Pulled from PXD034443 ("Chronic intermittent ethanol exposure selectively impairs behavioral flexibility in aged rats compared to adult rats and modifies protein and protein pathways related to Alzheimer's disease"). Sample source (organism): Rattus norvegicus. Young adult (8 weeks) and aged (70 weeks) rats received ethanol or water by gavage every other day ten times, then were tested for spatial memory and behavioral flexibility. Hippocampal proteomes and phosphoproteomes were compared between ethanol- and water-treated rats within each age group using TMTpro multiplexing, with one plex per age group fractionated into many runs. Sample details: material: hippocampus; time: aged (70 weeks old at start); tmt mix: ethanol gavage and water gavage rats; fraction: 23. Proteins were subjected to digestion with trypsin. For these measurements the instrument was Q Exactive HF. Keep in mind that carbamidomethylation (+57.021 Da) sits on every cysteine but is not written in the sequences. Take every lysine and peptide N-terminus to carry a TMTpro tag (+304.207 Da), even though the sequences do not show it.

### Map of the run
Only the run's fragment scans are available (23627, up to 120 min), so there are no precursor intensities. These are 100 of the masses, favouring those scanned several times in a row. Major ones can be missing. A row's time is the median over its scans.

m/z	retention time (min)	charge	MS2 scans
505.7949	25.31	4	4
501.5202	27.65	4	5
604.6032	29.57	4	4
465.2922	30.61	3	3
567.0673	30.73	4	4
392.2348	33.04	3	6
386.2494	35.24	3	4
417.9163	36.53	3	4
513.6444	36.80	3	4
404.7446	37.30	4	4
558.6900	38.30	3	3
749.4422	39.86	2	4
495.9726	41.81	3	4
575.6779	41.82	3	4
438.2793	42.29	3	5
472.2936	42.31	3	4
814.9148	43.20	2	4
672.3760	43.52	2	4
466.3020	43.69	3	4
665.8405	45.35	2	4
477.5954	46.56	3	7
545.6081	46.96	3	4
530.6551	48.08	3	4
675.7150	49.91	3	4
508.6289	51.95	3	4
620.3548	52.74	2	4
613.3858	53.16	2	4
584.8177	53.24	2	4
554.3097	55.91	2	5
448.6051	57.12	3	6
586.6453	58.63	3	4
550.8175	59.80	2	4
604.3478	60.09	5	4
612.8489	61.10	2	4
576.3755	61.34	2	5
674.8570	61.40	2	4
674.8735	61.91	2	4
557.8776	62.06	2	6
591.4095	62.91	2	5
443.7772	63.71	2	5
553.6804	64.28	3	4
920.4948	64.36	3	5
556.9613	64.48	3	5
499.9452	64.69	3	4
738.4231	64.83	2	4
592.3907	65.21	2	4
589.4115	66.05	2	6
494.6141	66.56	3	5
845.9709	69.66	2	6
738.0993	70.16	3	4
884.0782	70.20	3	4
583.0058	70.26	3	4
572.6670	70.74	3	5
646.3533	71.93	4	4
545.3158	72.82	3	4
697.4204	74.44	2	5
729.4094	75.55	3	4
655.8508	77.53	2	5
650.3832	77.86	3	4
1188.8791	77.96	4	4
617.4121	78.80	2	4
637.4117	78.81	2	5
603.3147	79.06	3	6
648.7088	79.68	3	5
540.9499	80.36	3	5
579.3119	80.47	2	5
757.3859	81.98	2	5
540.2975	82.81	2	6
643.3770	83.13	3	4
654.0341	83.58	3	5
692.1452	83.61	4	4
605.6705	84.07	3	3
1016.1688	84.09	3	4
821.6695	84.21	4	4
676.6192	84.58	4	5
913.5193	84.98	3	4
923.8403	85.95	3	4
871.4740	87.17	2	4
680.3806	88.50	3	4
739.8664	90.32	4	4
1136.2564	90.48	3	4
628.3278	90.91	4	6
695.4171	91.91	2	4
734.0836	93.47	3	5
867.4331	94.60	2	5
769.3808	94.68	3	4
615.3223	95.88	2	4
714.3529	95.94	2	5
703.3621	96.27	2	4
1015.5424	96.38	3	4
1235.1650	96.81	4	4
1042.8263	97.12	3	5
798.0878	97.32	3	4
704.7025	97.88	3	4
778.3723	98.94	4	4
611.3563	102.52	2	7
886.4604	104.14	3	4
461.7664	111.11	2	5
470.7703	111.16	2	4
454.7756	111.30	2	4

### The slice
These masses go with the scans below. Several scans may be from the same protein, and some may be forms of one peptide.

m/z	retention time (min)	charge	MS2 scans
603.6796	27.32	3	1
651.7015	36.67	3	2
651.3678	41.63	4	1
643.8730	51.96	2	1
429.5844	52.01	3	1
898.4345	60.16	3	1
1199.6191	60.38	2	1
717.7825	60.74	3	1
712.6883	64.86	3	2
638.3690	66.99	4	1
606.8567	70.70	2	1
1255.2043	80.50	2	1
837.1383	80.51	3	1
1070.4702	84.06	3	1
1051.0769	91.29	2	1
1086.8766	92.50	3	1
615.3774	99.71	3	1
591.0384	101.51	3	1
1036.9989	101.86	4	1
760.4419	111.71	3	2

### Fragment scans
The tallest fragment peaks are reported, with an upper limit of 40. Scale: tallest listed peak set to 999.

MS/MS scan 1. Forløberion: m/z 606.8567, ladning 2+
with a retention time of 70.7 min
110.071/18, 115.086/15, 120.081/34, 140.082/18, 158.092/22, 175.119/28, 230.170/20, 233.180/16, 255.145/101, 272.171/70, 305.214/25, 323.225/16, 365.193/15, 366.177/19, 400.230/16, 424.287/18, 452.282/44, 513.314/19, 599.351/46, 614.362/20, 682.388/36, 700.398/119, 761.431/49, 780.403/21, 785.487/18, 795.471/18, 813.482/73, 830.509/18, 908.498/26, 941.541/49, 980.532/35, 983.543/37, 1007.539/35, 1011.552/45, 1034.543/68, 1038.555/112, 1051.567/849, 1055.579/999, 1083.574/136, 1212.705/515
Rank 1: FFTLQPR (confidence 0.99)
Source protein: Neurocan core protein (Ncan, P55067)
Peaks accounted for: [(120.08, "immonium F"), (158.09, "y1-NH3"), (175.12, "y1"), (255.15, "y2-NH3"), (272.17, "y2"), (305.21, "tag ion"), (400.23, "y3"), (424.29, "a1"), (452.28, "b1"), (513.31, "y4"), (599.35, "b2"), (614.36, "y5"), (682.39, "b3-H2O"), (700.40, "b3"), (761.43, "y6"), (785.49, "a4"), (795.47, "b4-H2O"), (813.48, "b4"), (941.54, "b5"), (1212.71, "p")]

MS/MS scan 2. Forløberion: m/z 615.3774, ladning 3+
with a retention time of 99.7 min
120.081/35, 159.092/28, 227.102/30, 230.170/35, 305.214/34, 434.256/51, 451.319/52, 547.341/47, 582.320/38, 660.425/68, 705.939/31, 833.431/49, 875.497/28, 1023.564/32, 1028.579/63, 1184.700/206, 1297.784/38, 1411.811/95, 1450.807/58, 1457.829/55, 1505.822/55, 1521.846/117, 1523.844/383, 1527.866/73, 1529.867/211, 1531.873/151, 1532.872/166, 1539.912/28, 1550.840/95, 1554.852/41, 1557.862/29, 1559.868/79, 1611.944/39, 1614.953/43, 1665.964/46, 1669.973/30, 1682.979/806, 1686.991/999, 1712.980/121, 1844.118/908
Rank 1: unknown

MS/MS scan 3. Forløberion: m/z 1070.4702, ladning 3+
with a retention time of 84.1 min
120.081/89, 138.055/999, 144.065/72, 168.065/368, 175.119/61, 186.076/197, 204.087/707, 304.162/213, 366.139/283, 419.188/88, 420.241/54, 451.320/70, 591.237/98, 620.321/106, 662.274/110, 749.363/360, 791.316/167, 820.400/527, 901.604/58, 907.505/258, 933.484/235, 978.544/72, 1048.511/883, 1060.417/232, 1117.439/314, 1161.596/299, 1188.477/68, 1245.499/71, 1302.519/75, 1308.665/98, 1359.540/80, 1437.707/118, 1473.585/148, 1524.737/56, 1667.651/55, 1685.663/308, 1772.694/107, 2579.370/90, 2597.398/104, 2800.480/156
Rank 1: DAEEALDIFESPDGGGGGAGPGDEAGDDER (confidence 0.99)
Source protein: Voltage-gated potassium channel KCNC4 (Kcnc4, Q63734)
Peaks accounted for: [(120.08, "immonium F"), (175.12, "y1"), (304.16, "y2"), (419.19, "y3"), (420.24, "b1"), (591.24, "y5"), (620.32, "b3"), (662.27, "y6"), (749.36, "b4"), (791.32, "y7"), (820.40, "b5"), (933.48, "b6"), (1048.51, "b7"), (1060.42, "y10"), (1117.44, "y11"), (1161.60, "b8"), (1188.48, "y12"), (1245.50, "y13"), (1302.52, "y14"), (1308.67, "b9"), (1359.54, "y15"), (1437.71, "b10"), (1473.59, "y17"), (1524.74, "b11"), (1667.65, "y19-H2O"), (1685.66, "y19"), (1772.69, "y20")]

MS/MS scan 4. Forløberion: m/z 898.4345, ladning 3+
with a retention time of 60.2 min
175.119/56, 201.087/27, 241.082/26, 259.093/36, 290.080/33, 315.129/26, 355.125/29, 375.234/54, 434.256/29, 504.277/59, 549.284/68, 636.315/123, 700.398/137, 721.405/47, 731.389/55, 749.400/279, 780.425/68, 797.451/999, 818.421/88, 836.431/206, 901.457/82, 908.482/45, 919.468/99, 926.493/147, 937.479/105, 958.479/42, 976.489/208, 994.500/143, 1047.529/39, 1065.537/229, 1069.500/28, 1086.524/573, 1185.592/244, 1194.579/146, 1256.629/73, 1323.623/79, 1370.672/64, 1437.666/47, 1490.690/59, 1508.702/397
Rank 1: EDSLSTGAEENAVCEPPVETVR (confidence 0.99)
Source protein: Breast carcinoma-amplified sequence 1 homolog (Bcas1, Q3ZB98)
Peaks accounted for: [(175.12, "y1"), (201.09, "internal AE"), (241.08, "internal EE-H2O"), (259.09, "internal EE"), (290.08, "internal CE"), (315.13, "internal ENA"), (375.23, "y3"), (434.26, "b1"), (504.28, "y4"), (549.28, "b2"), (636.32, "b3"), (700.40, "y6"), (721.41, "a4"), (731.39, "b4-H2O"), (749.40, "b4"), (780.43, "y7-NH3"), (797.45, "y7"), (818.42, "b5-H2O"), (836.43, "b5"), (908.48, "y8-H2O"), (919.47, "b6-H2O"), (926.49, "y8"), (937.48, "b6"), (976.49, "b7-H2O"), (994.50, "b7"), (1047.53, "b8-H2O"), (1065.54, "b8"), (1069.50, "y9-NH3"), (1086.52, "y9"), (1185.59, "y10"), (1194.58, "b9"), (1256.63, "y11"), (1323.62, "b10"), (1370.67, "y12"), (1437.67, "b11"), (1490.69, "b12-H2O"), (1508.70, "b12")]

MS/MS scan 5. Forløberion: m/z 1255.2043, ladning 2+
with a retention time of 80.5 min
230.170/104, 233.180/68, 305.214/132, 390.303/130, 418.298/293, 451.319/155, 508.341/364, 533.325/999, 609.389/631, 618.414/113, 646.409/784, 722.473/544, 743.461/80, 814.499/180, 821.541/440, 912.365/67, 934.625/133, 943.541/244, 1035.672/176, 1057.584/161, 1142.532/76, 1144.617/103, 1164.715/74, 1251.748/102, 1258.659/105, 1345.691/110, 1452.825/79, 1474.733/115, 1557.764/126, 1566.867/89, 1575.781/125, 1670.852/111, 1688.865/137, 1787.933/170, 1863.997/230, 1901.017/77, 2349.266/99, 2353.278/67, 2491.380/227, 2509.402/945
Rank 1: IDLPAENSNSETIVITGK (confidence 0.99)
Source protein: Vigilin (Hdlbp, Q9Z1A6)
Peaks accounted for: [(305.21, "tag ion"), (390.30, "a1"), (418.30, "b1"), (451.32, "y1"), (508.34, "y2"), (533.33, "b2"), (609.39, "y3"), (618.41, "a3"), (646.41, "b3"), (722.47, "y4"), (743.46, "b4"), (814.50, "b5"), (821.54, "y5"), (934.63, "y6"), (943.54, "b6"), (1035.67, "y7"), (1057.58, "b7"), (1144.62, "b8"), (1164.72, "y8"), (1251.75, "y9"), (1258.66, "b9"), (1345.69, "b10"), (1452.83, "y11"), (1474.73, "b11"), (1557.76, "b12-H2O"), (1566.87, "y12"), (1575.78, "b12"), (1670.85, "b13-H2O"), (1688.87, "b13"), (1787.93, "b14"), (1864.00, "y15"), (1901.02, "b15"), (2509.40, "p")]

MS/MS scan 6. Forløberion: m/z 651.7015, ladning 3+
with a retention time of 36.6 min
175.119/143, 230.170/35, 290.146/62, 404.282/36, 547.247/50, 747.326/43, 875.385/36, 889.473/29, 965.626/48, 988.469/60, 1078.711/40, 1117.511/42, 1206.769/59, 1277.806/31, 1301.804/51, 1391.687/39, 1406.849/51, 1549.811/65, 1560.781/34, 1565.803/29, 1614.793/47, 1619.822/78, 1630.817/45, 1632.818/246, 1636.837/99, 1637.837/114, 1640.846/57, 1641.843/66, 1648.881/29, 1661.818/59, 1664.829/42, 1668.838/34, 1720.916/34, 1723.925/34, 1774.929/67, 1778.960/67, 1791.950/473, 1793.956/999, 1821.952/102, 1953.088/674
Rank 1: VKELQAEQEDR (confidence 0.99)
Source protein: Vigilin (Hdlbp, Q9Z1A6)
Peaks accounted for: [(175.12, "y1"), (290.15, "y2"), (404.28, "b1"), (547.25, "y4"), (747.33, "y6"), (875.39, "y7"), (965.63, "b3"), (988.47, "y8"), (1078.71, "b4"), (1117.51, "y9"), (1206.77, "b5"), (1277.81, "b6"), (1406.85, "b7"), (1549.81, "y10"), (1953.09, "p")]

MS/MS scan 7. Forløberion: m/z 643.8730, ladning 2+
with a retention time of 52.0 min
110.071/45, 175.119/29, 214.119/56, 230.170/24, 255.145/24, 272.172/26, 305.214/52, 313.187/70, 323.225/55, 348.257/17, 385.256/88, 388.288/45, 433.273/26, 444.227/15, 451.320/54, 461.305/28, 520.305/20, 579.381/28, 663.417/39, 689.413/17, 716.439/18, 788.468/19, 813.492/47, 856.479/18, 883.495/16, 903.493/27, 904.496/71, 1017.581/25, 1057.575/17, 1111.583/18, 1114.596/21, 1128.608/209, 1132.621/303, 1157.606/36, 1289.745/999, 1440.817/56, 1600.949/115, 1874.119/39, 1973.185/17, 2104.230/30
Rank 1: QSPLGDIPR (confidence 0.90)
Source protein: Neurocan core protein (Ncan, P55067)
Peaks accounted for: [(175.12, "y1"), (255.15, "y2-NH3"), (272.17, "y2"), (305.21, "tag ion"), (385.26, "y3"), (433.27, "b1"), (520.31, "b2")]

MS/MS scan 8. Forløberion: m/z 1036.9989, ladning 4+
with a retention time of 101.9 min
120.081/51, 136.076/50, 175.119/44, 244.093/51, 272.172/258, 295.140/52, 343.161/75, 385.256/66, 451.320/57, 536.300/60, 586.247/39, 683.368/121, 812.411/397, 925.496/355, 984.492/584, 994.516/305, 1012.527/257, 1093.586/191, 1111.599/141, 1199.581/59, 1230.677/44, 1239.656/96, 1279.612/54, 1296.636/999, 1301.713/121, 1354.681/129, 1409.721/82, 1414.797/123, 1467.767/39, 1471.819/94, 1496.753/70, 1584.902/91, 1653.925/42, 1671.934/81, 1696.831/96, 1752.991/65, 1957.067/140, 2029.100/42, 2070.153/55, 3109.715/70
Rank 1: SGSFELSVQDLNDLLSDGSGCYSLPSQPCNEVIPR (confidence 0.99)
Source protein: Dual specificity protein phosphatase (Dusp3, A0ABK0LDS2)
Peaks accounted for: [(120.08, "immonium F"), (136.08, "immonium Y"), (175.12, "y1"), (244.09, "internal QD"), (272.17, "y2"), (343.16, "internal VQD"), (385.26, "y3"), (536.30, "b3"), (683.37, "b4"), (812.41, "b5"), (925.50, "b6"), (984.49, "y8"), (994.52, "b7-H2O"), (1012.53, "b7"), (1093.59, "b8-H2O"), (1111.60, "b8"), (1199.58, "y10"), (1239.66, "b9"), (1279.61, "y11-NH3"), (1296.64, "y11"), (1354.68, "b10"), (1409.72, "y12"), (1467.77, "b11"), (1496.75, "y13"), (1696.83, "b13")]

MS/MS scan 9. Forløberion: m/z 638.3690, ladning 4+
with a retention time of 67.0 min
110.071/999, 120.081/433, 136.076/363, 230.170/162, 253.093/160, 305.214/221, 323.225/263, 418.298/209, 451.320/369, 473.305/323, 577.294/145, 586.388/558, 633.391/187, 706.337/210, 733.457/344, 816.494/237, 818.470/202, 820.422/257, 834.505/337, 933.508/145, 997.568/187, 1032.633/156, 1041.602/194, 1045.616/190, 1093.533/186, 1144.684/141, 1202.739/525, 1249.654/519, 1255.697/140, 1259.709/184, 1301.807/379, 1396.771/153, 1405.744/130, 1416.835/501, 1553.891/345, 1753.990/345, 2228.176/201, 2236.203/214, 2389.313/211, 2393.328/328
Rank 1: none found

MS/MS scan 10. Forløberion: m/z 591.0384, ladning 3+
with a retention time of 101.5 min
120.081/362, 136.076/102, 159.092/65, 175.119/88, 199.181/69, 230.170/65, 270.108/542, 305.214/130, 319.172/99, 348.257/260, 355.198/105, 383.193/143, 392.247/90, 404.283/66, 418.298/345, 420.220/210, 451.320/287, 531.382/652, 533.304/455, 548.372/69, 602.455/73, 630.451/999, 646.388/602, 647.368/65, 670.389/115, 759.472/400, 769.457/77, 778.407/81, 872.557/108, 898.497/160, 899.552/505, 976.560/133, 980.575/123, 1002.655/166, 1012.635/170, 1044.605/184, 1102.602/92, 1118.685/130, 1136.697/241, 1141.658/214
Rank 1: LLVPGDLLILTGSR (confidence 0.99)
Source protein: Cation-transporting ATPase (Atp13a4, F1M9L4)
Peaks accounted for: [(175.12, "y1"), (270.11, "internal PGD"), (305.21, "tag ion"), (319.17, "y3"), (383.19, "internal PGDL"), (418.30, "b1"), (420.22, "y4"), (531.38, "b2"), (533.30, "y5"), (602.46, "a3"), (630.45, "b3"), (646.39, "y6"), (759.47, "y7"), (872.56, "y8"), (899.55, "b6"), (1012.64, "b7"), (1044.61, "y10"), (1141.66, "y11")]

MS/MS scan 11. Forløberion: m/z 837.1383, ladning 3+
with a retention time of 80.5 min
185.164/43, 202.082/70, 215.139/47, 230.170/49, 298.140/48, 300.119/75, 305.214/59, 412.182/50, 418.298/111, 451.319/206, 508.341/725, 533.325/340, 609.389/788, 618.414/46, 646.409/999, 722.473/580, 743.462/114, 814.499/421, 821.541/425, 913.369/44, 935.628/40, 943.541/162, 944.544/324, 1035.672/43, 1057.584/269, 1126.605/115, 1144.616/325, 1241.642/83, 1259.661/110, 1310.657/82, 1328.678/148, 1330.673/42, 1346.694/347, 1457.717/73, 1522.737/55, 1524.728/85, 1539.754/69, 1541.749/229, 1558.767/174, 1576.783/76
The same neutral mass as scan 5, in a different charge state and at about the same time. Shared peaks include scan 5's b7, b8, y1, y2, y3, y4, y5 and y7.
Rank 1: IDLPAENSNSETIVITGK (confidence 0.99)
Source protein: Vigilin (Hdlbp, Q9Z1A6)
Peaks accounted for: [(202.08, "internal NS"), (215.14, "internal TI"), (298.14, "internal PAE"), (305.21, "tag ion"), (412.18, "internal PAEN"), (418.30, "b1"), (451.32, "y1"), (508.34, "y2"), (533.33, "b2"), (609.39, "y3"), (618.41, "a3"), (646.41, "b3"), (722.47, "y4"), (743.46, "b4"), (814.50, "b5"), (821.54, "y5"), (943.54, "b6"), (1035.67, "y7"), (1057.58, "b7"), (1126.61, "b8-H2O"), (1144.62, "b8"), (1241.64, "b9-NH3"), (1457.72, "b11-NH3"), (1558.77, "b12-NH3")]

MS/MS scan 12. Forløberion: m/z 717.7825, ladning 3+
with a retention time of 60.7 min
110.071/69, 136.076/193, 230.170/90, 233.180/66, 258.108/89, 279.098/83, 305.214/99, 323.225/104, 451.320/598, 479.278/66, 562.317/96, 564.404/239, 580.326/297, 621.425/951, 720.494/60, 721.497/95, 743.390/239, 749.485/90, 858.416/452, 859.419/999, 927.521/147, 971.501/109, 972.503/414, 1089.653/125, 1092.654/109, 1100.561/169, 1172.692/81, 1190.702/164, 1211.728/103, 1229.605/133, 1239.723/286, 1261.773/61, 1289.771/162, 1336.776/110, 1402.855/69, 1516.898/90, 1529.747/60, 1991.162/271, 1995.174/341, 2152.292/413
Rank 1: not identified
Part of the spectrum fits: SSTYDLQESNVGLK/3 at m/z 717.06, with y1 451.32, b2 479.28, y2 564.40, b3 580.33, y3 621.43, y4 720.49, b4 743.39, b5 858.42, b6 971.50

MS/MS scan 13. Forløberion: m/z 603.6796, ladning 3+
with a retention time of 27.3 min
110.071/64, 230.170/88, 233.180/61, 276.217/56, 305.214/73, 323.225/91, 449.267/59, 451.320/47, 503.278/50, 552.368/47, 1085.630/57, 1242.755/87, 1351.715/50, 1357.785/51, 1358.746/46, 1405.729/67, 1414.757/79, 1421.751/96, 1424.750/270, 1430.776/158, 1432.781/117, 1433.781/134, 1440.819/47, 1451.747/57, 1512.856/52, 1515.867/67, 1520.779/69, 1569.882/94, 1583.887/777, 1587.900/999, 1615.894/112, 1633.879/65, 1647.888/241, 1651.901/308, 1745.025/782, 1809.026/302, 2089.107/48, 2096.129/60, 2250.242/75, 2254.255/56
Rank 1: M[Oxidation]DKEETK (confidence 0.90)
Source protein: Calumenin (Calu, O35783)
Peaks accounted for: [(305.21, "tag ion"), (451.32, "y1"), (503.28, "b2-CH4SO"), (552.37, "y2"), (1242.76, "y5"), (1357.79, "y6"), (1809.03, "p")]

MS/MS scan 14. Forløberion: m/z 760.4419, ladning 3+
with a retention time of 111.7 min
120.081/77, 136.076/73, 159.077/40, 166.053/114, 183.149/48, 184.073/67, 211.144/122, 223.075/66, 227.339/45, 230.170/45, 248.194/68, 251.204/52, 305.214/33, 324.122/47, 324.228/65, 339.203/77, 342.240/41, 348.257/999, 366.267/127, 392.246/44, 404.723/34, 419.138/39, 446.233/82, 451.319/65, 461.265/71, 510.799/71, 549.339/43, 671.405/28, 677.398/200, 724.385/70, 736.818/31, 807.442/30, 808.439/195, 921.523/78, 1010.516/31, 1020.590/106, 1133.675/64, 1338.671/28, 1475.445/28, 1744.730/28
Rank 1: MLQMLVLPLIISSLVTGM[Oxidation] (confidence 0.99)
Source protein: Excitatory amino acid transporter 1 (Slc1a3, P24942)
Peaks accounted for: [(159.08, "y2-CH4SO"), (166.05, "y1"), (223.08, "y2"), (305.21, "tag ion"), (324.12, "y3"), (324.23, "internal LPL"), (549.34, "b2"), (677.40, "b3"), (808.44, "b4"), (921.52, "b5"), (1020.59, "b6"), (1133.68, "b7")]

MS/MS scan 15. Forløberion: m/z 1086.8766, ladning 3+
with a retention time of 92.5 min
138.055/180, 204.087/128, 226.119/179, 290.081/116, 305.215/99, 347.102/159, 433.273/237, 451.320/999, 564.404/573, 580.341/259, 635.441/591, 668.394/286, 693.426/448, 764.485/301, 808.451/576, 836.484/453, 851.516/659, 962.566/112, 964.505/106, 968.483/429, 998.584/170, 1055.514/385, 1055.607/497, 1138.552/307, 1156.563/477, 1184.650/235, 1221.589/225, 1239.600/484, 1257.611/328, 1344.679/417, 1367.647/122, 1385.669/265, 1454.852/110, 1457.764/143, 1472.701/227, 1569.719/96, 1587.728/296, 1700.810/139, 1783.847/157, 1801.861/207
Rank 1: QFLDCSTTQSDLTLCEGFSEALK (confidence 0.99)
Source protein: Coiled-coil-helix-coiled-coil-helix domain containing 10 (Chchd10, F7EXD9)
Peaks accounted for: [(290.08, "internal CE"), (305.22, "tag ion"), (347.10, "internal CEG"), (433.27, "b1"), (451.32, "y1"), (564.40, "y2"), (580.34, "b2"), (635.44, "y3"), (693.43, "b3"), (764.49, "y4"), (808.45, "b4"), (851.52, "y5"), (968.48, "b5"), (998.58, "y6"), (1055.51, "b6"), (1055.61, "y7"), (1138.55, "b7-H2O"), (1156.56, "b7"), (1184.65, "y8"), (1239.60, "b8-H2O"), (1257.61, "b8"), (1344.68, "y9"), (1367.65, "b9-H2O"), (1385.67, "b9"), (1457.76, "y10"), (1472.70, "b10"), (1569.72, "b11-H2O"), (1587.73, "b11"), (1700.81, "b12"), (1783.85, "b13-H2O"), (1801.86, "b13")]

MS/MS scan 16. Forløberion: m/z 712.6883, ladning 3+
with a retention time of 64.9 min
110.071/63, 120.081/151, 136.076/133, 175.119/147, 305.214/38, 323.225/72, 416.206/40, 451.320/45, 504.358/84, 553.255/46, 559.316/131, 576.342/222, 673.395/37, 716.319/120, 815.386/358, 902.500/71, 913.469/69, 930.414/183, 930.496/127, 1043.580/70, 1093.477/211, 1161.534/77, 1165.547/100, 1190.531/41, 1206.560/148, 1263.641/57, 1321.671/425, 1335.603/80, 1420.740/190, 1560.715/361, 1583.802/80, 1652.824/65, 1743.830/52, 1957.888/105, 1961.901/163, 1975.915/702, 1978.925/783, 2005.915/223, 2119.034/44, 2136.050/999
Rank 1: RDPQELYDVYCFAR (confidence 0.99)
Source protein: Neurocan core protein (Ncan, P55067)
Peaks accounted for: [(120.08, "immonium F"), (136.08, "immonium Y"), (175.12, "y1"), (305.21, "tag ion"), (553.26, "y4"), (559.32, "b2-NH3"), (576.34, "b2"), (673.40, "b3"), (716.32, "y5"), (815.39, "y6"), (902.50, "a5"), (913.47, "b5-NH3"), (930.41, "y7"), (930.50, "b5"), (1043.58, "b6"), (1093.48, "y8"), (1206.56, "y9"), (1321.67, "b8"), (1335.60, "y10"), (1420.74, "b9"), (1560.72, "y12"), (1583.80, "b10"), (1743.83, "b11"), (2136.05, "p")]

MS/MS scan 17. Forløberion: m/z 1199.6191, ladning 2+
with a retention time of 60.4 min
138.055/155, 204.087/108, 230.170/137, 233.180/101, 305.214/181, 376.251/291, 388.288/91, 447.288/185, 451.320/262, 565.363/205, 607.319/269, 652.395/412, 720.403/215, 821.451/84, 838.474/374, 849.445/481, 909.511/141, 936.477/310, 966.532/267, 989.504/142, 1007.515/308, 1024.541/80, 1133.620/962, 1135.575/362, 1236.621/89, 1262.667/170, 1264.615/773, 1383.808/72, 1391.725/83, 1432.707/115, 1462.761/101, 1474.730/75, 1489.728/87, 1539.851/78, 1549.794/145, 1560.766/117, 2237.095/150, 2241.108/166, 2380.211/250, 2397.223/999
Rank 1: AACLESAQEPAGAWSNK (confidence 0.99)
Source protein: Vigilin (Hdlbp, Q9Z1A6)
Peaks accounted for: [(305.21, "tag ion"), (376.25, "b1"), (447.29, "b2"), (451.32, "y1"), (565.36, "y2"), (607.32, "b3"), (652.40, "y3"), (720.40, "b4"), (821.45, "y4-NH3"), (838.47, "y4"), (849.45, "b5"), (909.51, "y5"), (936.48, "b6"), (966.53, "y6"), (989.50, "b7-H2O"), (1007.52, "b7"), (1135.58, "b8"), (1236.62, "a9"), (1264.62, "b9"), (1391.73, "y10"), (1432.71, "b11"), (1462.76, "y11"), (1489.73, "b12"), (1549.79, "y12"), (1560.77, "b13")]

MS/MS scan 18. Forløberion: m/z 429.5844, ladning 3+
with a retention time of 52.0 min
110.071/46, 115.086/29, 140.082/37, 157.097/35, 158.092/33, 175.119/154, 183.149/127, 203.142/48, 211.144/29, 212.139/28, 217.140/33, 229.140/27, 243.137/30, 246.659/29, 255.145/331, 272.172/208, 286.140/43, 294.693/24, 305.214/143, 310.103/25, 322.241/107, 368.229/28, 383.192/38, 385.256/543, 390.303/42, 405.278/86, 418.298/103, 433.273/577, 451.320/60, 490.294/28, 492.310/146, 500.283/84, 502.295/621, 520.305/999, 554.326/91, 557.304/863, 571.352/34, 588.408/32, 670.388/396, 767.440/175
The same neutral mass as scan 7, at another charge and at about the same time. Recurring here: that scan's b1, b2, y1, y2 and y3.
Rank 1: QSPLGDIPR (confidence 0.99)
Source protein: Neurocan core protein (Ncan, P55067)
Peaks accounted for: [(158.09, "y1-NH3"), (175.12, "y1"), (183.15, "internal PL-CO"), (211.14, "internal PL"), (255.15, "y2-NH3"), (272.17, "y2"), (286.14, "internal LGD"), (305.21, "tag ion"), (368.23, "y3-NH3"), (383.19, "internal PLGD"), (385.26, "y3"), (405.28, "a1"), (433.27, "b1"), (492.31, "a2"), (500.28, "y4"), (502.30, "b2-H2O"), (520.31, "b2"), (557.30, "y5"), (670.39, "y6"), (767.44, "y7")]

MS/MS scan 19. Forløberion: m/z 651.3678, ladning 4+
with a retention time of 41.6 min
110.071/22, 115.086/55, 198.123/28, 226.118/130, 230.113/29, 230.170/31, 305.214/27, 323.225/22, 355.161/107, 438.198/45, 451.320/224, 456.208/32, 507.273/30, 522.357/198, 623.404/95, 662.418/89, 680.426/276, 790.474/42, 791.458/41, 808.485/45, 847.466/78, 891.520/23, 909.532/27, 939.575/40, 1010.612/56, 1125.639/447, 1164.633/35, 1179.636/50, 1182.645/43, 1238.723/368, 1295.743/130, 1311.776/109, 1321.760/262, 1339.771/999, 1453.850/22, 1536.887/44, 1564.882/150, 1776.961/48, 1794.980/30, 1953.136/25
Rank 1: SDKADLTPQETQGTAK (confidence 0.99)
Source protein: Breast carcinoma-amplified sequence 1 homolog (Bcas1, Q3ZB98)
Peaks accounted for: [(198.12, "internal PQ-CO"), (226.12, "internal PQ"), (230.11, "internal TQ"), (305.21, "tag ion"), (355.16, "internal PQE"), (451.32, "y1"), (456.21, "internal TPQE"), (507.27, "b2"), (522.36, "y2"), (623.40, "y3"), (662.42, "y4-H2O"), (680.43, "y4"), (790.47, "y5-H2O"), (791.46, "y5-NH3"), (808.49, "y5"), (847.47, "b10²⁺"), (891.52, "y6-H2O"), (909.53, "y6"), (939.58, "b3"), (1010.61, "b4"), (1125.64, "b5"), (1238.72, "b6"), (1311.78, "a7"), (1321.76, "b7-H2O"), (1339.77, "b7"), (1536.89, "a9"), (1564.88, "b9"), (1776.96, "b11-H2O"), (1794.98, "b11")]

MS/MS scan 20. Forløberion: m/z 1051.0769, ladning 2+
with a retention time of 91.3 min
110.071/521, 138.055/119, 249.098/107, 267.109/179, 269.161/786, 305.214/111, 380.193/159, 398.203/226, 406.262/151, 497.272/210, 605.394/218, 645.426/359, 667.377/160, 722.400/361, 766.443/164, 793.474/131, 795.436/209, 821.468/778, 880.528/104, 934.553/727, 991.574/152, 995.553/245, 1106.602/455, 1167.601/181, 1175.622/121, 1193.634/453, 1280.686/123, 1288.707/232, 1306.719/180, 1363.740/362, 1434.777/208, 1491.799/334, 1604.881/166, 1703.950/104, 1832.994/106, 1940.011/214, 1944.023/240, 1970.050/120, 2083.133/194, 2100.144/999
Rank 1: TTTNVLGDSLGAGIVEHL (confidence 0.99)
Source protein: Excitatory amino acid transporter 1 (Slc1a3, P24942)
Peaks accounted for: [(110.07, "immonium H"), (249.10, "internal EH-H2O"), (267.11, "internal EH"), (269.16, "y2"), (305.21, "tag ion"), (380.19, "y3-H2O"), (398.20, "y3"), (406.26, "b1"), (497.27, "y4"), (667.38, "y6"), (722.40, "b4"), (793.47, "a5"), (795.44, "y8"), (821.47, "b5"), (934.55, "b6"), (991.57, "b7"), (995.55, "y10"), (1106.60, "b8"), (1167.60, "y12"), (1175.62, "b9-H2O"), (1193.63, "b9"), (1280.69, "y13"), (1288.71, "b10-H2O"), (1306.72, "b10"), (1363.74, "b11"), (1434.78, "b12"), (1491.80, "b13"), (1604.88, "b14"), (1703.95, "b15"), (1832.99, "b16"), (1970.05, "b17")]

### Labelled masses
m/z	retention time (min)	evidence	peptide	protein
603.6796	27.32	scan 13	M[Oxidation]DKEETK	Calu
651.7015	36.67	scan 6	VKELQAEQEDR	Hdlbp
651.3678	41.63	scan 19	SDKADLTPQETQGTAK	Bcas1
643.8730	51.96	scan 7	QSPLGDIPR	Ncan
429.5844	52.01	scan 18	QSPLGDIPR	Ncan
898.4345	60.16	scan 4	EDSLSTGAEENAVCEPPVETVR	Bcas1
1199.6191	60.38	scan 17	AACLESAQEPAGAWSNK	Hdlbp
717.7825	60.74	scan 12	not assigned	-
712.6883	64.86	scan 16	RDPQELYDVYCFAR	Ncan
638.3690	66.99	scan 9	not assigned	-
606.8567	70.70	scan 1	FFTLQPR	Ncan
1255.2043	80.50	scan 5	IDLPAENSNSETIVITGK	Hdlbp
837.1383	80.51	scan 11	IDLPAENSNSETIVITGK	Hdlbp
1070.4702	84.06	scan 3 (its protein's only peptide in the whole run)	DAEEALDIFESPDGGGGGAGPGDEAGDDER	Kcnc4 (rests on one peptide)
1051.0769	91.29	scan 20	TTTNVLGDSLGAGIVEHL	Slc1a3
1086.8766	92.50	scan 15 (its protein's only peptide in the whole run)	QFLDCSTTQSDLTLCEGFSEALK	Chchd10 (rests on one peptide)
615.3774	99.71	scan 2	not assigned	-
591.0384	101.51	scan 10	LLVPGDLLILTGSR	Atp13a4
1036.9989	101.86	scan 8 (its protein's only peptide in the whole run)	SGSFELSVQDLNDLLSDGSGCYSLPSQPCNEVIPR	Dusp3 (rests on one peptide)
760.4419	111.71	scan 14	MLQMLVLPLIISSLVTGM[Oxidation]	Slc1a3

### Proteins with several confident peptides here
- Scans 1, 7, 16 and 18: 3 peptides of Neurocan core protein (Ncan, P55067). These scans cover residues 59-74 and 242-255 of its 1257 residues.
- Scans 4 and 19: 2 peptides of Breast carcinoma-amplified sequence 1 homolog (Bcas1, Q3ZB98). These scans cover residues 323-338 and 384-405 of its 589 residues.
- Scans 5, 6, 11 and 17: 3 peptides of Vigilin (Hdlbp, Q9Z1A6). These scans cover residues 51-67, 615-632 and 1038-1048 of its 1268 residues.
- Scans 14 and 20: 2 peptides of Excitatory amino acid transporter 1 (Slc1a3, P24942). These scans cover residues 91-108 and 480-497 of its 543 residues.